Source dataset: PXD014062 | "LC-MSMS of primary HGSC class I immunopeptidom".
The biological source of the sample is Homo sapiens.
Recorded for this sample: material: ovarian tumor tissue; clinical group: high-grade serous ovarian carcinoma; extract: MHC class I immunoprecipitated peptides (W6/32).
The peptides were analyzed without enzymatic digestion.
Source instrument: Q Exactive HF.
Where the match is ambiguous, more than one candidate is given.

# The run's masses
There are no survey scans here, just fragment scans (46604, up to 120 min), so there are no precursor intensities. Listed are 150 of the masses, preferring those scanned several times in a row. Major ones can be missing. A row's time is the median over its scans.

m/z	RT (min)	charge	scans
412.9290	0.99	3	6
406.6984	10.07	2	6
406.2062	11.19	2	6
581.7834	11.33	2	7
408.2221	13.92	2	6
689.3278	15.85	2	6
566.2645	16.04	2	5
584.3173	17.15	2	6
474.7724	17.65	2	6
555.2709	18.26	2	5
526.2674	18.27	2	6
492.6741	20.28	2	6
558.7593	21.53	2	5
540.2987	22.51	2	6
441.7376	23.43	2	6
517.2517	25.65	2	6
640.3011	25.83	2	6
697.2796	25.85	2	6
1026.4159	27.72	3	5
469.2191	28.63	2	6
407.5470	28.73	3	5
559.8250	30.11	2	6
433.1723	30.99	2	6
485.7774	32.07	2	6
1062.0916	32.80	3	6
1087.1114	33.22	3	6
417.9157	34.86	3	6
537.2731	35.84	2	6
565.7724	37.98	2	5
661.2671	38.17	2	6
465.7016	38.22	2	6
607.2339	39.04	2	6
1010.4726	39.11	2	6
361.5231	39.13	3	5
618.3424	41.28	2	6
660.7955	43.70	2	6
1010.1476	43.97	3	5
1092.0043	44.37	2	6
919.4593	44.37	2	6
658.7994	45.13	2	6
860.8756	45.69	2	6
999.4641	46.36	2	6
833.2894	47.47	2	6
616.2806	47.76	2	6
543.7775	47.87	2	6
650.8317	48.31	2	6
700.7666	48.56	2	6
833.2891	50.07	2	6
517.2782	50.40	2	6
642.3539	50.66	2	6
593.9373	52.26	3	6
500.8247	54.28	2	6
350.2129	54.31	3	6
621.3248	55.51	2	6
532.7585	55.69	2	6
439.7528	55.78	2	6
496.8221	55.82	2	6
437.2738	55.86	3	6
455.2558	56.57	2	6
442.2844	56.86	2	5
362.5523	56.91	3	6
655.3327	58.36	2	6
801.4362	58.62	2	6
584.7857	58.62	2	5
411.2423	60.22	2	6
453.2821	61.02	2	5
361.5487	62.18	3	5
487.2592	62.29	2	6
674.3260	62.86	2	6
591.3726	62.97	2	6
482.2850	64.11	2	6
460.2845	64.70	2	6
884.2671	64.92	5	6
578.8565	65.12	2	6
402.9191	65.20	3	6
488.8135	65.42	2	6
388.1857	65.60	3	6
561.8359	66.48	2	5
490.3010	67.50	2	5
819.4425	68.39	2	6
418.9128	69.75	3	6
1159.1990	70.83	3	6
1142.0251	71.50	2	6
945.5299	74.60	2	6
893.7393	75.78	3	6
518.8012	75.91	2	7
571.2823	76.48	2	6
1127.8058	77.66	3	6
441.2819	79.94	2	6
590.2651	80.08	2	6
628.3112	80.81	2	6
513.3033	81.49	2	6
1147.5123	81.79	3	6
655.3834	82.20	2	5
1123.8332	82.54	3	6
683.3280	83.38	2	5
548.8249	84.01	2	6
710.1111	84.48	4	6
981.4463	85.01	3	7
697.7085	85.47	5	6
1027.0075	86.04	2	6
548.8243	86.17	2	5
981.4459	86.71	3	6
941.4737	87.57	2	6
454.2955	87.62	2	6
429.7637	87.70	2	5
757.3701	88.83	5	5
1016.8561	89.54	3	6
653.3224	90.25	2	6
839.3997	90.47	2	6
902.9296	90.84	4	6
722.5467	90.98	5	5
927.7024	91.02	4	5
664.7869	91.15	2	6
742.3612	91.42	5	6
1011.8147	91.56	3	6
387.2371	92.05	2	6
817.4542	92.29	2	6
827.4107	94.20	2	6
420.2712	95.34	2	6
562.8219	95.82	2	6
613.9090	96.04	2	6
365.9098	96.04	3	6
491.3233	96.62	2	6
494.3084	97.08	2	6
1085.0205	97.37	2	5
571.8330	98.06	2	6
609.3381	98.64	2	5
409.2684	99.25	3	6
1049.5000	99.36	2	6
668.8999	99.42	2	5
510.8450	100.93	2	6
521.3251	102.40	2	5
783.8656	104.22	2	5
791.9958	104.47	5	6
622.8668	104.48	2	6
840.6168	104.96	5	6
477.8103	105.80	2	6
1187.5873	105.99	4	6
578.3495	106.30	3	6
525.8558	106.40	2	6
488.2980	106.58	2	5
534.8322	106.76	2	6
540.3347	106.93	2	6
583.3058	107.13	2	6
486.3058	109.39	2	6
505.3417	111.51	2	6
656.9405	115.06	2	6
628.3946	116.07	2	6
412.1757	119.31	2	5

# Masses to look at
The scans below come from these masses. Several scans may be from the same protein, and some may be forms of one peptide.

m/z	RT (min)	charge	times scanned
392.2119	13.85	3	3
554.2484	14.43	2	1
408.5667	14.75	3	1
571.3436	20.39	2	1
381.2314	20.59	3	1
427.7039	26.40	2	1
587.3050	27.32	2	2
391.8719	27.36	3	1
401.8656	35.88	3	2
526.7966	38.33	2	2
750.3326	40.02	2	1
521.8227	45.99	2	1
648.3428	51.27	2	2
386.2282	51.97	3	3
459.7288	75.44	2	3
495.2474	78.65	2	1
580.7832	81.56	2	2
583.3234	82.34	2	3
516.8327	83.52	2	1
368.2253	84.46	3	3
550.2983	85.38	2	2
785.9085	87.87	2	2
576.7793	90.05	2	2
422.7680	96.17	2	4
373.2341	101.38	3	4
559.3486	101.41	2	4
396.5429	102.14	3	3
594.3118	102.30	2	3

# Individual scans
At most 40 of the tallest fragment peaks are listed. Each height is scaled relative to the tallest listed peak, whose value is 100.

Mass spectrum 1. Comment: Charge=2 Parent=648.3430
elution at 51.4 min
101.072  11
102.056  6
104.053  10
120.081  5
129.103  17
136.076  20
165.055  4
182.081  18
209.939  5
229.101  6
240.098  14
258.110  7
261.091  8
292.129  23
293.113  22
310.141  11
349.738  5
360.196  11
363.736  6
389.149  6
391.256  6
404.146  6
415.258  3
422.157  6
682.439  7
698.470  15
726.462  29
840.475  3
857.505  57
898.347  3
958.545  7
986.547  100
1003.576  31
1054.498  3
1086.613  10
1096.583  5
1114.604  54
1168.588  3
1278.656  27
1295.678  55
What each peak is:
imm(Q): 101.072
imm(E): 102.056
imm(M): 104.053
imm(Y): 136.076
y1: 182.081
int(EQ-18): 240.098
int(EQ): 258.110
int(ME): 261.091
y2-18: 292.129
y2-17: 293.113
y2: 310.141
b6^2+: 363.736
int(MEQ): 389.149
y3-17: 422.157
a6: 698.470
b6: 726.462
b7-17: 840.475
b7: 857.505
b8: 986.547
y8: 1054.498
a9: 1086.613
b9: 1114.604
prec: 1295.678
Putative IDs:
1. KLRNTIMEQY (99%)
Protein: Interferon-induced helicase C domain-containing protein 1 (IFIH1, Q9BYX4)

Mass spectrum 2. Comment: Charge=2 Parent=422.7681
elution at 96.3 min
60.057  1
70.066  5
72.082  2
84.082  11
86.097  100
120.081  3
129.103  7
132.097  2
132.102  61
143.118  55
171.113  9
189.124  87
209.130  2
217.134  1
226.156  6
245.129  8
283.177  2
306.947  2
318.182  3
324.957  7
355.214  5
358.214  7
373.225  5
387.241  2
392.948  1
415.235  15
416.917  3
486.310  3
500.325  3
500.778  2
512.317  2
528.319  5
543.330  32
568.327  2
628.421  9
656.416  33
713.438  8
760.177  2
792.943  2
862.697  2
What each peak is:
imm(P): 70.066
imm(K-17): 84.082
imm(L/I): 86.097
imm(F): 120.081
y1: 132.102
y2-18: 171.113
y2: 189.124
b2-17: 209.130
int(PF-28): 217.134
b2: 226.156
int(PF): 245.129
int(FLG): 318.182
b3-18: 355.214
int(PFL): 358.214
b3: 373.225
int(PFLG): 415.235
b4: 486.310
int(PFLGI): 528.319
b5: 543.330
a6: 628.421
b6: 656.416
b7: 713.438
Putative IDs:
1. KPFLGIGL (95%)
Protein: Importin subunit beta-1 (KPNB1, Q14974)

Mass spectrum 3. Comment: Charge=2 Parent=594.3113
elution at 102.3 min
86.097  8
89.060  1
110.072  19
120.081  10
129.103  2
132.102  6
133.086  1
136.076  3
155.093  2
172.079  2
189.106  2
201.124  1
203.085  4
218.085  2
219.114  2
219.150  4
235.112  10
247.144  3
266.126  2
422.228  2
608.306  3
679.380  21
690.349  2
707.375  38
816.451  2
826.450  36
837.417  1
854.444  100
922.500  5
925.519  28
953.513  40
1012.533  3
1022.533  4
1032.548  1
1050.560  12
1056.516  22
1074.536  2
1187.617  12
What each peak is:
imm(L/I): 86.097
imm(H): 110.072
imm(F): 120.081
y1: 132.102
int(VC): 203.085
int(VF-28): 219.150
y2: 235.112
int(VF): 247.144
b2: 266.126
b3: 422.228
b4: 608.306
a5: 679.380
b5-17: 690.349
b5: 707.375
a6: 826.450
b6-17: 837.417
b6: 854.444
y7: 922.500
a7: 925.519
b7: 953.513
y8: 1050.560
b8: 1056.516
prec: 1187.617
Putative IDs:
1. HQRWVFVCL (99%)
Protein: Delta(24)-sterol reductase (DHCR24, Q15392)

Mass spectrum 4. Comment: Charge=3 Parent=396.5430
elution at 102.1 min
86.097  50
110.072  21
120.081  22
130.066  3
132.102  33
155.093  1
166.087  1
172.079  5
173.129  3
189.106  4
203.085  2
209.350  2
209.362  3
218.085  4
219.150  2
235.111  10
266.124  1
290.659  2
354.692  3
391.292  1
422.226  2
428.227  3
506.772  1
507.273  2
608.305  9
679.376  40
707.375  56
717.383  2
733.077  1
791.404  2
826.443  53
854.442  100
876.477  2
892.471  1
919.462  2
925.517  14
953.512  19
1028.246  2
The same neutral mass as scan 3, in a different charge state and at about the same time. Shared peaks include scan 3's b2, b3, b4, b5, b6, b7, y1 and y2.
What each peak is:
imm(L/I): 86.097
imm(H): 110.072
imm(F): 120.081
y1: 132.102
int(VC): 203.085
y2: 235.111
b2: 266.124
b3: 422.226
b4: 608.305
a5: 679.376
b5: 707.375
a6: 826.443
b6: 854.442
a7: 925.517
b7: 953.512
Putative IDs:
1. HQRWVFVCL (99%)
Protein: Delta(24)-sterol reductase (DHCR24, Q15392)

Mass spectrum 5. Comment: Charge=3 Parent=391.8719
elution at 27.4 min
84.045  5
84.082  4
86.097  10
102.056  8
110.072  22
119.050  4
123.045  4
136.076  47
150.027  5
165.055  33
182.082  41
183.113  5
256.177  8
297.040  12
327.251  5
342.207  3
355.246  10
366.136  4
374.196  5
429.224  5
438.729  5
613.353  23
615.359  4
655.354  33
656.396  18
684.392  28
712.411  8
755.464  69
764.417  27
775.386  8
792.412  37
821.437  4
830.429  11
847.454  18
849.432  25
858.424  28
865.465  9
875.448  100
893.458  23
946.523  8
What each peak is:
imm(E-18): 84.045
imm(E): 102.056
imm(H): 110.072
imm(Y): 136.076
y1: 182.082
b2: 256.177
a3: 327.251
b3: 355.246
b6: 655.354
a7: 764.417
b7-17: 775.386
b7: 792.412
a8: 865.465
b8-18: 875.448
b8: 893.458
Putative IDs:
1. RVVEGNHTVY (99%)
Protein: Cytohesin-1 (CYTH1, Q15438)

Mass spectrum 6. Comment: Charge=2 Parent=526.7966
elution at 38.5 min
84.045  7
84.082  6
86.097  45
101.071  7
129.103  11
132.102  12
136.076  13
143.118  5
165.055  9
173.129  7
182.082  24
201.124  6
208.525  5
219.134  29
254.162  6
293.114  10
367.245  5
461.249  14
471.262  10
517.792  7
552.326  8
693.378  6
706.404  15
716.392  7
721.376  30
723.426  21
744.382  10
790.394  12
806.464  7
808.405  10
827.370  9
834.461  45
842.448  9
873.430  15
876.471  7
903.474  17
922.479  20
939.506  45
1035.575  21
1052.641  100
What each peak is:
imm(Q-17): 84.045
imm(L/I): 86.097
imm(Q): 101.071
y1: 132.102
y2-18: 201.124
y2: 219.134
int(PR): 254.162
b3: 367.245
b9^2+: 461.249
prec-18^2+: 517.792
b5: 552.326
b7: 706.404
a8: 806.464
b8: 834.461
y8: 842.448
b9-18: 903.474
y9-17: 922.479
y9: 939.506
Putative IDs:
1. LPRQGPGQSL (99%)
Protein: Pleckstrin homology domain-containing family A member 7 (PLEKHA7, Q6IQ23)

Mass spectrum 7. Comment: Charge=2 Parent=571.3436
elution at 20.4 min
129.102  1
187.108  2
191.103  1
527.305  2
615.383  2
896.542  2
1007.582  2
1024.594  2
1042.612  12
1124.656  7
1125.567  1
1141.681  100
What each peak is: -
Putative IDs: no peptide assigned

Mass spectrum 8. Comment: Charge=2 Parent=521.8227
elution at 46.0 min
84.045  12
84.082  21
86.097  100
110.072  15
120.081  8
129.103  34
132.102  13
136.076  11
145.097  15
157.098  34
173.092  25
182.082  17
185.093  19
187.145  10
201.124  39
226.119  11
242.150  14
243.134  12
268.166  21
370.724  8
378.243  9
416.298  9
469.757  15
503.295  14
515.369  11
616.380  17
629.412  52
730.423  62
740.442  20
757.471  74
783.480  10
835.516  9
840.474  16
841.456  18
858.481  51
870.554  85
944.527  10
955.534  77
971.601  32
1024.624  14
What each peak is:
imm(Q-17): 84.045
imm(K-17): 84.082
imm(L/I): 86.097
y1-18: 129.103
a2: 145.097
b2: 173.092
int(LQ): 242.150
b3-18: 268.166
y6-17^2+: 370.724
y3: 416.298
y4: 515.369
y5: 629.412
y6: 757.471
y7: 870.554
y8: 971.601
Putative IDs:
1. ATLQNVLRK (98%)
Protein: Importin subunit beta-1 (KPNB1, Q14974)
Probable co-eluting peptide: SPQNLRNTL [z=2] - y1 132.102, b2 185.093, y4 503.295, y5 616.380, y6 730.423, y7 858.481, y8 955.534

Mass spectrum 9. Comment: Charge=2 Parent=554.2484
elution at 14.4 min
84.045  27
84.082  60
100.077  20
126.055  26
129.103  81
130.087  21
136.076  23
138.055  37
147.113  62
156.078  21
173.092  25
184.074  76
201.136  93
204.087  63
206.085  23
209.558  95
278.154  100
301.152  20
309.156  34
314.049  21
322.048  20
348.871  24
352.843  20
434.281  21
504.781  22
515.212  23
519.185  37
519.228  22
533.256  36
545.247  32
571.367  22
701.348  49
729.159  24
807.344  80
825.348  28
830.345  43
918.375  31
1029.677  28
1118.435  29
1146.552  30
What each peak is:
imm(Q-17): 84.045
imm(K-17): 84.082
y1-18: 129.103
y1-17: 130.087
imm(Y): 136.076
y1: 147.113
b2: 173.092
y2: 278.154
b3: 301.152
prec-18^2+: 545.247
y6: 807.344
b7: 830.345
y7-17: 918.375
Putative IDs:
1. ATQYNHDMK (99%)
Protein: Afadin- and alpha-actinin-binding protein (SSX2IP, Q9Y2D8)

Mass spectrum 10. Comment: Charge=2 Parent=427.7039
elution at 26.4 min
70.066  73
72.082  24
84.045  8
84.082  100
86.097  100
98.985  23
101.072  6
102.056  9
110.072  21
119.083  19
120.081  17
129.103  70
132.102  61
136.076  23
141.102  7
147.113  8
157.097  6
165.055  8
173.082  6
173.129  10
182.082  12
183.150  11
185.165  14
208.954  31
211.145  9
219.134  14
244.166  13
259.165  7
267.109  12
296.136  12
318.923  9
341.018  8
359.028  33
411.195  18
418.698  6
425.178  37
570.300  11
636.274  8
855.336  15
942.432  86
What each peak is:
imm(P): 70.066
imm(E-18): 84.045
imm(L/I): 86.097
imm(E): 102.056
imm(H): 110.072
y1: 132.102
y2: 219.134
b3: 296.136
prec-18^2+: 418.698
b4: 425.178
b7: 636.274
Putative IDs:
1. SAHEPGGSL (99%)
Protein: Transcription factor 20 (TCF20, Q9UGU0)

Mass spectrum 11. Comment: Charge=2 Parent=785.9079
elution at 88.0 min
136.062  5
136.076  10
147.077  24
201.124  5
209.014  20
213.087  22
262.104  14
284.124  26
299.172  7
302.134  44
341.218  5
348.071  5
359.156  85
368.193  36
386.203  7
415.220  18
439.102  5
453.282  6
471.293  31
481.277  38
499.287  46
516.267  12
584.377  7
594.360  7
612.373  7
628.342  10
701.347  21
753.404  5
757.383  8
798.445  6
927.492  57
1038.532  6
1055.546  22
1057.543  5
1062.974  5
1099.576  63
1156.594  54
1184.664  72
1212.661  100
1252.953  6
What each peak is:
y1: 147.077
b2-18: 213.087
y2: 262.104
b3-18: 284.124
int(QGL): 299.172
b3: 302.134
y3: 359.156
b4: 415.220
b5: 516.267
y5: 628.342
b7: 701.347
y6: 757.383
y8: 927.492
y9-17: 1038.532
y9: 1055.546
b10: 1099.576
y10: 1156.594
a11: 1184.664
b11: 1212.661
Putative IDs:
1. [Acetyl]-TSALTQGLERIPDQ (99%)
Protein: Ragulator complex protein LAMTOR4 (LAMTOR4, Q0VGL1)

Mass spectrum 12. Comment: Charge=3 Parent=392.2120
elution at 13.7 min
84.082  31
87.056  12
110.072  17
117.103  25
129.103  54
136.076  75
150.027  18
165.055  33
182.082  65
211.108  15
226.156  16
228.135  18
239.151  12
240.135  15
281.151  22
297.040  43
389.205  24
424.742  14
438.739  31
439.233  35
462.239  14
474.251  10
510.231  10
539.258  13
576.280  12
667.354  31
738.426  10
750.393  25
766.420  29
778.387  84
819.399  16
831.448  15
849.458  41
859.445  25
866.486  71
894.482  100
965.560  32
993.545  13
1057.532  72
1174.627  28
What each peak is:
imm(K-17): 84.082
imm(H): 110.072
imm(Y): 136.076
y1: 182.082
b2-17: 211.108
b2: 228.135
y2: 281.151
b8-18^2+: 438.739
b8-17^2+: 439.233
y8^2+: 474.251
y5: 576.280
y7: 819.399
a8: 866.486
b8: 894.482
a9: 965.560
b9: 993.545
prec: 1174.627
Putative IDs:
1. VQKKDTGHVY (99%)
Protein: Serine/threonine-protein kinase 38 (STK38, Q15208)

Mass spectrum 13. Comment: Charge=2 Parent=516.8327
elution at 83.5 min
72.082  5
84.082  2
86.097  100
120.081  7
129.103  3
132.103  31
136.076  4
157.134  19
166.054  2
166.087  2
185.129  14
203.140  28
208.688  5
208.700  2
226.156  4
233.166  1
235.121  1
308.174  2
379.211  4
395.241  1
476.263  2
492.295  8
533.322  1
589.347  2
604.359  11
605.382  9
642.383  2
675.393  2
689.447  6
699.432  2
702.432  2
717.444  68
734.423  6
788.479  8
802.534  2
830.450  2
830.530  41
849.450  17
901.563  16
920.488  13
What each peak is:
imm(K-17): 84.082
imm(L/I): 86.097
y1: 132.103
y2-18: 185.129
y2: 203.140
b2: 226.156
int(PH): 235.121
int(HGI): 308.174
int(HGIA): 379.211
int(PHGIA): 476.263
b5: 533.322
int(PHGIAI): 589.347
b6: 604.359
a7: 689.447
b7-18: 699.432
b7: 717.444
a8: 802.534
b8: 830.530
b9: 901.563
Putative IDs:
1. KPHGIAIIAL (99%)
Protein: Carbonic anhydrase-related protein (CA8, P35219)

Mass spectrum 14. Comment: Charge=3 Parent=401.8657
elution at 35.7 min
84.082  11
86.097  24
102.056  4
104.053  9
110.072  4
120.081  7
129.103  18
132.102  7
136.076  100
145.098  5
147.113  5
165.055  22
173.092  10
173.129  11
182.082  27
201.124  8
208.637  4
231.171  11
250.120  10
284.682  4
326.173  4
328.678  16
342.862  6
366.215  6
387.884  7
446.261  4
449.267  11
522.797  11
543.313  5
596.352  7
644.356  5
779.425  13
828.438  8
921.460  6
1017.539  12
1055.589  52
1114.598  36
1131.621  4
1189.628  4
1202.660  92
What each peak is:
imm(K-17): 84.082
imm(E): 102.056
imm(M): 104.053
imm(Y): 136.076
y1: 182.082
b5: 644.356
b7: 921.460
Putative IDs:
1. RVKEMYNTY (90%)
Protein: Protein phosphatase EYA2 (EYA2, O00167)

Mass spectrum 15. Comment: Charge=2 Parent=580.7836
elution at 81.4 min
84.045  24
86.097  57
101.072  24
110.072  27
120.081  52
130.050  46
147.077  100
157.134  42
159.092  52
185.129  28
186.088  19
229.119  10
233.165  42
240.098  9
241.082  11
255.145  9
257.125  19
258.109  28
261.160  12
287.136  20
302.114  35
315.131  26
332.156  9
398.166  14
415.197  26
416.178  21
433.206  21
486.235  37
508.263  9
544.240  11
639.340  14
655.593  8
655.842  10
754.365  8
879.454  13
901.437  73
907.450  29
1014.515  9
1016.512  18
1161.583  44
What each peak is:
imm(E-18): 84.045
imm(L/I): 86.097
imm(Q): 101.072
y1-17: 130.050
y1: 147.077
a2: 157.134
imm(W): 159.092
b2: 185.129
int(GQ): 186.088
int(DI): 229.119
y2-18: 257.125
y2-17: 258.109
int(TGQ): 287.136
int(WD): 302.114
y3-17: 315.131
y3: 332.156
y4-18: 415.197
y4-17: 416.178
y4: 433.206
b4: 486.235
y5-18: 544.240
Putative IDs:
1. ALWDIETGQQ (99%)
Protein: Guanine nucleotide-binding protein G(I)/G(S)/G(T) subunit beta-2 (GNB2, P62879) (or a close relative)
Probable co-eluting peptide: FLFDRPMHV [z=2] - y2 255.145, b2 261.160, y5 639.340, y6 754.365, y7 901.437, b7 907.450, y8 1014.515

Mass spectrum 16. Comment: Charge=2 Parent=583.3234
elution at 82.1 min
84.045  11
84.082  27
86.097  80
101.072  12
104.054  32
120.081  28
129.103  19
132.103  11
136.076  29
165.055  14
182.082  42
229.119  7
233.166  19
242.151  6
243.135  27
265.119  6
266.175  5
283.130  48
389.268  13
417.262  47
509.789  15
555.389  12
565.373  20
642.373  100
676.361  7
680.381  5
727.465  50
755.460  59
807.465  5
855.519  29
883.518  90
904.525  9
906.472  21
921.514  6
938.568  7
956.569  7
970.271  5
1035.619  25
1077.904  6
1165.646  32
What each peak is:
imm(Q-17): 84.045
imm(L/I): 86.097
imm(Q): 101.072
imm(F): 120.081
imm(Y): 136.076
y1: 182.082
int(QL): 242.151
y2-18: 265.119
y2: 283.130
a3: 389.268
b3: 417.262
b5: 642.373
a6: 727.465
b6: 755.460
a7: 855.519
b7: 883.518
prec: 1165.646
Putative IDs:
1. RLFPQLQTY (99%)
Protein: Pleckstrin homology domain-containing family A member 7 (PLEKHA7, Q6IQ23)

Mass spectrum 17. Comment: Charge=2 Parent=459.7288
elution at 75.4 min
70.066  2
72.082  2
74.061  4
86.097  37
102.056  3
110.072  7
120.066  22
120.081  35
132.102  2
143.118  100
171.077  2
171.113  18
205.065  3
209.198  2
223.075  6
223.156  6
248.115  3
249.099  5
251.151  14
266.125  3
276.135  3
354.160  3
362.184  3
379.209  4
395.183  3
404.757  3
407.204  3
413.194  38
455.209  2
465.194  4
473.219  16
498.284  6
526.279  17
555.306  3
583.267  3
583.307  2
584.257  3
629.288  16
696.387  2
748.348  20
What each peak is:
imm(T): 74.061
imm(L/I): 86.097
y1-18: 102.056
imm(H): 110.072
y1: 120.066
imm(F): 120.081
a2: 143.118
b2: 171.113
y2-18: 205.065
y2: 223.075
int(HI-28): 223.156
int(HI): 251.151
int(QH): 266.125
int(FQ): 276.135
int(HIC): 354.160
int(QHI): 379.209
int(FQH): 413.194
y4-18: 455.209
y4: 473.219
int(LFQH): 526.279
a5: 555.306
y5-18: 583.267
b5: 583.307
y5-17: 584.257
b6: 696.387
y6: 748.348
Putative IDs:
1. GLFQHICT (99%)
Protein: Delta(24)-sterol reductase (DHCR24, Q15392)

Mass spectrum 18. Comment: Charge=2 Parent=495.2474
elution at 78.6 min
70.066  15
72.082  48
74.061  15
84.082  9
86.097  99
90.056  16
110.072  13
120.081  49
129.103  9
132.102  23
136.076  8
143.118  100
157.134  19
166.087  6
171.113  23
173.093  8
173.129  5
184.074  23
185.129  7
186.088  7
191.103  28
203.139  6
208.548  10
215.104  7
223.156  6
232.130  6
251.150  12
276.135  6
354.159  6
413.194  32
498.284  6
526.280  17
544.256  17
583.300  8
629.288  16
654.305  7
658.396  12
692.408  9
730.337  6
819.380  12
Compared with scan 17, this peptide measures about 71.04 Da heavier. Recurring here: scan 17's b2 and b5. Moved by the same mass: that scan's y1 to 191.103 (y2 here), y4 to 544.256 (y5 here), y6 to 819.380 (y7 here).
What each peak is:
imm(T): 74.061
imm(L/I): 86.097
y1: 90.056
imm(H): 110.072
imm(F): 120.081
a2: 143.118
b2: 171.113
y2-18: 173.093
y2: 191.103
int(HI-28): 223.156
int(HI): 251.150
int(FQ): 276.135
int(HIC): 354.159
int(FQH): 413.194
int(LFQH): 526.280
y5: 544.256
b5: 583.300
y6-18: 654.305
y7: 819.380
Putative IDs:
1. GLFQHICTA (99%)
Protein: Delta(24)-sterol reductase (DHCR24, Q15392)

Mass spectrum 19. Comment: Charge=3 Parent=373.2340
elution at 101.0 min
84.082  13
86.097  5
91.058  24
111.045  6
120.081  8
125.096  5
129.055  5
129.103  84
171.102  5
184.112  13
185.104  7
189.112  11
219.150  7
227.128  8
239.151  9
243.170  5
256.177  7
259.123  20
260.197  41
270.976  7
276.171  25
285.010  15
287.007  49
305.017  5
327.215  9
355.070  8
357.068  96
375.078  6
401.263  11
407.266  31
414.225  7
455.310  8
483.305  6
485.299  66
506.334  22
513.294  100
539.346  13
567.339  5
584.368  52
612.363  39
What each peak is:
imm(K-17): 84.082
imm(L/I): 86.097
imm(F): 120.081
b2-17: 239.151
y2-17: 243.170
b2: 256.177
y2: 260.197
b3: 327.215
y3: 407.266
int(RAW): 414.225
a4: 485.299
y4: 506.334
b4: 513.294
a5: 584.368
b5: 612.363
Putative IDs:
1. VRAWVVFKL (99%)
Protein: Delta(24)-sterol reductase (DHCR24, Q15392)

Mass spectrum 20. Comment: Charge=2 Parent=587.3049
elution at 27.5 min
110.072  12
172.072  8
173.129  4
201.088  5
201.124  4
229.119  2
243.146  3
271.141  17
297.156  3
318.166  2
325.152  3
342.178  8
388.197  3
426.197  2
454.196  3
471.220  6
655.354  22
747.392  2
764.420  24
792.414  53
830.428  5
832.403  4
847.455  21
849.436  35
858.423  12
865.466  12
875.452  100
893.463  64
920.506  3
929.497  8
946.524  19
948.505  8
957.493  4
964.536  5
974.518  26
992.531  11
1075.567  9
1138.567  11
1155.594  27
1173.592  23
Same neutral mass as scan 5, at another charge and at about the same time. Shared peaks include scan 5's b6, b7 and b8.
What each peak is:
imm(H): 110.072
int(GN): 172.072
int(TV-28): 173.129
int(TV): 201.124
int(VE): 229.119
b7-17^2+: 388.197
b6: 655.354
a7: 764.420
b7: 792.414
a8: 865.466
b8-18: 875.452
b8: 893.463
a9: 964.536
b9-18: 974.518
b9: 992.531
Putative IDs:
1. RVVEGNHTVY (90%)
Protein: Cytohesin-1 (CYTH1, Q15438)

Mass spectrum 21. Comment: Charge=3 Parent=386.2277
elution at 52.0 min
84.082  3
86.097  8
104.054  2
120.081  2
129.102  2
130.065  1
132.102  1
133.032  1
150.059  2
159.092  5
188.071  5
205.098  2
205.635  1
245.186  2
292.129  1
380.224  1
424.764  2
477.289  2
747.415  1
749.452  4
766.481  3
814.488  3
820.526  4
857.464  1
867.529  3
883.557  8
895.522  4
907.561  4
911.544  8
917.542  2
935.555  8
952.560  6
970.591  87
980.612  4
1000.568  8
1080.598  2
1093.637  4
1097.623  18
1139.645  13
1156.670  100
What each peak is:
imm(L/I): 86.097
imm(W): 159.092
y1: 205.098
b3^2+: 205.635
y2: 292.129
prec-18^3+: 380.224
b7-17^2+: 424.764
y6: 747.415
b6-17: 749.452
b6: 766.481
b8-17: 935.555
y8: 1000.568
prec: 1156.670
Putative IDs:
1. RPRSLRVSW (90%)
Protein: von Willebrand factor A domain-containing protein 1 (VWA1, Q6PCB0)

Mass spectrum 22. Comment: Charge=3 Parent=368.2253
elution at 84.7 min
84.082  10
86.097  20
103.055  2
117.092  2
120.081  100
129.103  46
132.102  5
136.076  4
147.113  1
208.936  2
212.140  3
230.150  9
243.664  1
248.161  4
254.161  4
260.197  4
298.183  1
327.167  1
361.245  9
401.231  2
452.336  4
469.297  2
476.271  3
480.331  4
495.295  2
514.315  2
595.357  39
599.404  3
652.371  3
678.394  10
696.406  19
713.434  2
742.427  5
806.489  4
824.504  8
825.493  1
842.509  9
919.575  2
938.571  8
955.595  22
What each peak is:
imm(K-17): 84.082
imm(L/I): 86.097
imm(F): 120.081
y1: 132.102
int(TK-18): 212.140
int(TK): 230.150
int(PR): 254.161
y2: 260.197
y3: 361.245
b3: 401.231
y8-18^2+: 469.297
y4: 476.271
int(PRLL): 480.331
b4: 514.315
int(PRLLD): 595.357
int(PRLLDT): 696.406
b6: 742.427
y8-17: 938.571
y8: 955.595
Putative IDs:
1. FPRLLDTKL (99%)
Protein: Poly(A)-specific ribonuclease PARN (PARN, O95453)

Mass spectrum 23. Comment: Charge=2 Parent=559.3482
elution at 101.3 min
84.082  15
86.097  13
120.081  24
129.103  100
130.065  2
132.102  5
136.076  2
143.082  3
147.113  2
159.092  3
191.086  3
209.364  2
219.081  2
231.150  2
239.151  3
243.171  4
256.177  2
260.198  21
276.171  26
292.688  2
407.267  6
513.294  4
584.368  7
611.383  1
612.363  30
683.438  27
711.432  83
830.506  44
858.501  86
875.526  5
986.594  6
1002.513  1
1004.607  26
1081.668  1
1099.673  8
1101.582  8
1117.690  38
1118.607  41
The same neutral mass as scan 19, at another charge and at about the same time. Recurring here: scan 19's b2, b4, b5, y2 and y3.
What each peak is:
imm(K-17): 84.082
imm(L/I): 86.097
imm(F): 120.081
y1: 132.102
imm(W): 159.092
b2-17: 239.151
y2-17: 243.171
b2: 256.177
y2: 260.198
int(FK): 276.171
y3: 407.267
b4: 513.294
a5: 584.368
b5: 612.363
a6: 683.438
b6: 711.432
a7: 830.506
b7: 858.501
b8: 986.594
prec: 1117.690
Putative IDs:
1. VRAWVVFKL (99%)
Protein: Delta(24)-sterol reductase (DHCR24, Q15392)

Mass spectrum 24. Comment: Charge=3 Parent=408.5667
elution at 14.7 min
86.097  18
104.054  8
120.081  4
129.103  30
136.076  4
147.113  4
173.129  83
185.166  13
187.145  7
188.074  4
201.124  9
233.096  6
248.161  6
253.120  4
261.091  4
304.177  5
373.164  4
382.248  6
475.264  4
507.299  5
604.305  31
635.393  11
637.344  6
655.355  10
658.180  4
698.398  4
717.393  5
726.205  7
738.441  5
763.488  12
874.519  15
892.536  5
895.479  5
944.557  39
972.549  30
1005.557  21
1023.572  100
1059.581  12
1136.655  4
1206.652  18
What each peak is:
imm(L/I): 86.097
imm(M): 104.054
y1-18: 129.103
y1: 147.113
a2: 173.129
b2: 201.124
int(ME-28): 233.096
y2: 248.161
int(ME): 261.091
y6^2+: 382.248
y4: 507.299
y5: 635.393
b6: 717.393
y6: 763.488
y7-18: 874.519
y7: 892.536
y8-18: 1005.557
y8: 1023.572
b9-18: 1059.581
y9: 1136.655
Putative IDs:
1. SIMEKKMKTK (99%)
Protein: Interferon-induced helicase C domain-containing protein 1 (IFIH1, Q9BYX4)

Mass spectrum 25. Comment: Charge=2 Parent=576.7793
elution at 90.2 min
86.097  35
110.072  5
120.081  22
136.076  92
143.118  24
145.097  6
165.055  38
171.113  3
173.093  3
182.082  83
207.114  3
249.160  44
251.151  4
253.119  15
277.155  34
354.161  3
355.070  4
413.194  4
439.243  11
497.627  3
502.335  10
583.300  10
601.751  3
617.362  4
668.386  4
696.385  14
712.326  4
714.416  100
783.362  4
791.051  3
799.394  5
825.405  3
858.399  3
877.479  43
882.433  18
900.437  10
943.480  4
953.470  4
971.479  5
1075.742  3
Against scan 18, the neutral mass is about 163.06 Da heavier. Shared peaks include that scan's b2 and b5. Moved by the same mass: that scan's y1 to 253.119 (y2 here).
What each peak is:
imm(L/I): 86.097
imm(H): 110.072
imm(F): 120.081
imm(Y): 136.076
a2: 143.118
int(TA-28): 145.097
b2: 171.113
int(TA): 173.093
y1: 182.082
int(HI): 251.151
y2: 253.119
int(HIC): 354.161
int(FQH): 413.194
b5: 583.300
a6: 668.386
b6: 696.385
b7: 799.394
b8-18: 882.433
b8: 900.437
a9: 943.480
b9-18: 953.470
b9: 971.479
Putative IDs:
1. GLFQHICTAY (98%)
Protein: Delta(24)-sterol reductase (DHCR24, Q15392)

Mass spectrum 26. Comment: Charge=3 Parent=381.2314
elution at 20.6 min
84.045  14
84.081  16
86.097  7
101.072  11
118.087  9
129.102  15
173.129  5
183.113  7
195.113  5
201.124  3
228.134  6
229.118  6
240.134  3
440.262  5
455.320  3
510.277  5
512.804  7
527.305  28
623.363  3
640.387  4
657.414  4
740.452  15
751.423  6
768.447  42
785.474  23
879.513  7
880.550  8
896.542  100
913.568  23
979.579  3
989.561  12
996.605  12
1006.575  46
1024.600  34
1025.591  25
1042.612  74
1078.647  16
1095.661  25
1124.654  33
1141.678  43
What each peak is:
imm(Q-17): 84.045
imm(K-17): 84.081
imm(L/I): 86.097
imm(Q): 101.072
y1: 118.087
y2-18: 228.134
y2-17: 229.118
b7-17^2+: 440.262
b4-17: 510.277
b8^2+: 512.804
b4: 527.305
b5-17: 623.363
b5: 640.387
a6: 740.452
b6-17: 751.423
b6: 768.447
b7-17: 879.513
b7: 896.542
a8: 996.605
b8: 1024.600
prec: 1141.678
Putative IDs:
1. RVRDIQKQV (99%)
Protein: Delta(24)-sterol reductase (DHCR24, Q15392)

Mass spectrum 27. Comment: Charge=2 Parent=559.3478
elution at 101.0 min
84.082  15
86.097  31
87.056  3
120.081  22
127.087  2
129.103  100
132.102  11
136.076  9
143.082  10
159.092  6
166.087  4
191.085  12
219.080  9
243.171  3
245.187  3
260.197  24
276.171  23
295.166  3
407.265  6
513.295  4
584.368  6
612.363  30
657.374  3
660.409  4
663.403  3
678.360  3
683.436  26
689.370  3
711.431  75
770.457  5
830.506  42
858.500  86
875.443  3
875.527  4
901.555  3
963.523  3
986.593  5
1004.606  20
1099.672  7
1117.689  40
Same precursor as scan 23 and at about the same time. The peaks in common include scan 23's b4, b5, b6, b7, b8, y1, y2 and y3.
What each peak is:
imm(K-17): 84.082
imm(L/I): 86.097
imm(F): 120.081
y1: 132.102
imm(W): 159.092
y2-17: 243.171
y2: 260.197
int(FK): 276.171
y3: 407.265
b4: 513.295
a5: 584.368
b5: 612.363
a6: 683.436
b6: 711.431
a7: 830.506
b7: 858.500
b8: 986.593
prec: 1117.689
Putative IDs:
1. VRAWVVFKL (99%)
Protein: Delta(24)-sterol reductase (DHCR24, Q15392)

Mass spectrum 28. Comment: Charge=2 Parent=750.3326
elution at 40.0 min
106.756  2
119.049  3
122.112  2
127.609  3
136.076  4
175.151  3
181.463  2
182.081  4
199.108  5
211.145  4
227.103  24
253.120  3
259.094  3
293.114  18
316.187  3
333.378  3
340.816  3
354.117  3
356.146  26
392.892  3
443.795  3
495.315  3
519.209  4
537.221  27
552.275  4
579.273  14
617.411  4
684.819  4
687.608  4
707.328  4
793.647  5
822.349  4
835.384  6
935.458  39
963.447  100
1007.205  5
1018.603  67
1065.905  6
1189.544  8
What each peak is:
imm(Y): 136.076
y1: 182.081
int(PE-28): 199.108
int(PE): 227.103
int(EE): 259.094
y2-18: 293.114
int(PEE): 356.146
y4-18: 519.209
y4: 537.221
b4: 579.273
b5: 707.328
b6: 835.384
a7: 935.458
b7: 963.447
b9: 1189.544
Putative IDs:
1. RQMYQQQPEEY (99%)
Protein: Transcription factor 20 (TCF20, Q9UGU0)

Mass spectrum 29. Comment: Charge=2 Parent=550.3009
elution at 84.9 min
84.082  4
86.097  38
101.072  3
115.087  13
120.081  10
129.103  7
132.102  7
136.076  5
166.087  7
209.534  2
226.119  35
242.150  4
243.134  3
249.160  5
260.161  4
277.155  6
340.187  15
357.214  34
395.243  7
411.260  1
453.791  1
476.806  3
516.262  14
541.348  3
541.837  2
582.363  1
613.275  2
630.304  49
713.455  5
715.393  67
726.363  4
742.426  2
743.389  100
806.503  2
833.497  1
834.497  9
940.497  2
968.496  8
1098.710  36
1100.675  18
What each peak is:
imm(L/I): 86.097
imm(Q): 101.072
y1: 132.102
int(PQ): 226.119
y2-18: 242.150
y2-17: 243.134
y2: 260.161
y3-17: 340.187
y3: 357.214
b4: 516.262
b5-17: 613.275
b5: 630.304
a6: 715.393
b6-17: 726.363
b6: 743.389
b8: 968.496
Putative IDs:
1. RLMDNLPQL (99%)
Protein: Interleukin-17 receptor D (IL17RD, Q8NFM7)

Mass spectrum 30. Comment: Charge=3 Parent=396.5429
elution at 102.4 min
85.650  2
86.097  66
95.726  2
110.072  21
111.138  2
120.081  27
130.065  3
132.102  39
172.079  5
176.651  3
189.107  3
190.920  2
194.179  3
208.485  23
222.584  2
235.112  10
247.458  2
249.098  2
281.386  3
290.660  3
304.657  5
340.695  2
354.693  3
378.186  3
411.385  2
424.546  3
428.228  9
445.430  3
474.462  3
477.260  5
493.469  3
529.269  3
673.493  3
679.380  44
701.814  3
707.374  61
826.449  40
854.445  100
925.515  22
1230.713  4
Same precursor as scan 4 and at about the same time. The peaks in common include scan 4's b5, b6, y1 and y2.
What each peak is:
imm(L/I): 86.097
imm(H): 110.072
imm(F): 120.081
y1: 132.102
y2: 235.112
b2-17: 249.098
b4^2+: 304.657
b7^2+: 477.260
a5: 679.380
b5: 707.374
a6: 826.449
b6: 854.445
Putative IDs:
1. HQRWVFVCL (99%)
Protein: Delta(24)-sterol reductase (DHCR24, Q15392)

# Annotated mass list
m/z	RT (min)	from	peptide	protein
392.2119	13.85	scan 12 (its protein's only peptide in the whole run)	VQKKDTGHVY	STK38 (rests on one peptide)
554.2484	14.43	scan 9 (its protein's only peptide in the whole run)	ATQYNHDMK	SSX2IP (rests on one peptide)
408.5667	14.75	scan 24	SIMEKKMKTK	IFIH1
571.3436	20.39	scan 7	unknown	-
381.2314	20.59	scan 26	RVRDIQKQV	DHCR24
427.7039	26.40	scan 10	SAHEPGGSL	TCF20
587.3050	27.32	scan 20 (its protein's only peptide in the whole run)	RVVEGNHTVY	CYTH1 (rests on one peptide)
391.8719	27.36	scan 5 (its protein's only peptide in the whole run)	RVVEGNHTVY	CYTH1 (rests on one peptide)
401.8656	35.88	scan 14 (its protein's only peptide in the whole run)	RVKEMYNTY	EYA2 (rests on one peptide)
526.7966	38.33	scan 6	LPRQGPGQSL	PLEKHA7
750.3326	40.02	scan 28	RQMYQQQPEEY	TCF20
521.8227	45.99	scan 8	ATLQNVLRK	KPNB1
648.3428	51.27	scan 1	KLRNTIMEQY	IFIH1
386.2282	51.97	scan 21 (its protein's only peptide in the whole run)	RPRSLRVSW	VWA1 (rests on one peptide)
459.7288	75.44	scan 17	GLFQHICT	DHCR24
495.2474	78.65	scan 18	GLFQHICTA	DHCR24
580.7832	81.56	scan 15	ALWDIETGQQ	GNB2 (or a close relative)
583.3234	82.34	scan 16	RLFPQLQTY	PLEKHA7
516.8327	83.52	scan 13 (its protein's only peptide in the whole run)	KPHGIAIIAL	CA8 (rests on one peptide)
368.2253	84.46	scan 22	FPRLLDTKL	PARN
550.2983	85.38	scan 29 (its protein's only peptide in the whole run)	RLMDNLPQL	IL17RD (rests on one peptide)
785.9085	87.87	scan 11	[Acetyl]-TSALTQGLERIPDQ	LAMTOR4
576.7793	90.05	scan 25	GLFQHICTAY	DHCR24
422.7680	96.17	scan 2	KPFLGIGL	KPNB1
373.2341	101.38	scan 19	VRAWVVFKL	DHCR24
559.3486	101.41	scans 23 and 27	VRAWVVFKL	DHCR24
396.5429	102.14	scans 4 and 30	HQRWVFVCL	DHCR24
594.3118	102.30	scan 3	HQRWVFVCL	DHCR24

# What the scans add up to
- Scans 1 and 24: 2 peptides of Interferon-induced helicase C domain-containing protein 1 (IFIH1, Q9BYX4). These scans cover residues 703-712 and 880-889 of its 1025 residues.
- Scans 2 and 8: 2 peptides of Importin subunit beta-1 (KPNB1, Q14974). These scans cover residues 586-594 and 651-658 of its 876 residues.
- Scans 3, 4, 17, 18, 19, 23, 25, 26, 27 and 30: 6 peptides of Delta(24)-sterol reductase (DHCR24, Q15392). These scans cover residues 29-37, 52-60, 70-78 and 181-190 of its 516 residues.
- Scans 6 and 16: 2 peptides of Pleckstrin homology domain-containing family A member 7 (PLEKHA7, Q6IQ23). These scans cover residues 455-464 and 880-888 of its 1121 residues.
- Scans 10 and 28: 2 peptides of Transcription factor 20 (TCF20, Q9UGU0). These scans cover residues 852-860 and 1087-1097 of its 1960 residues.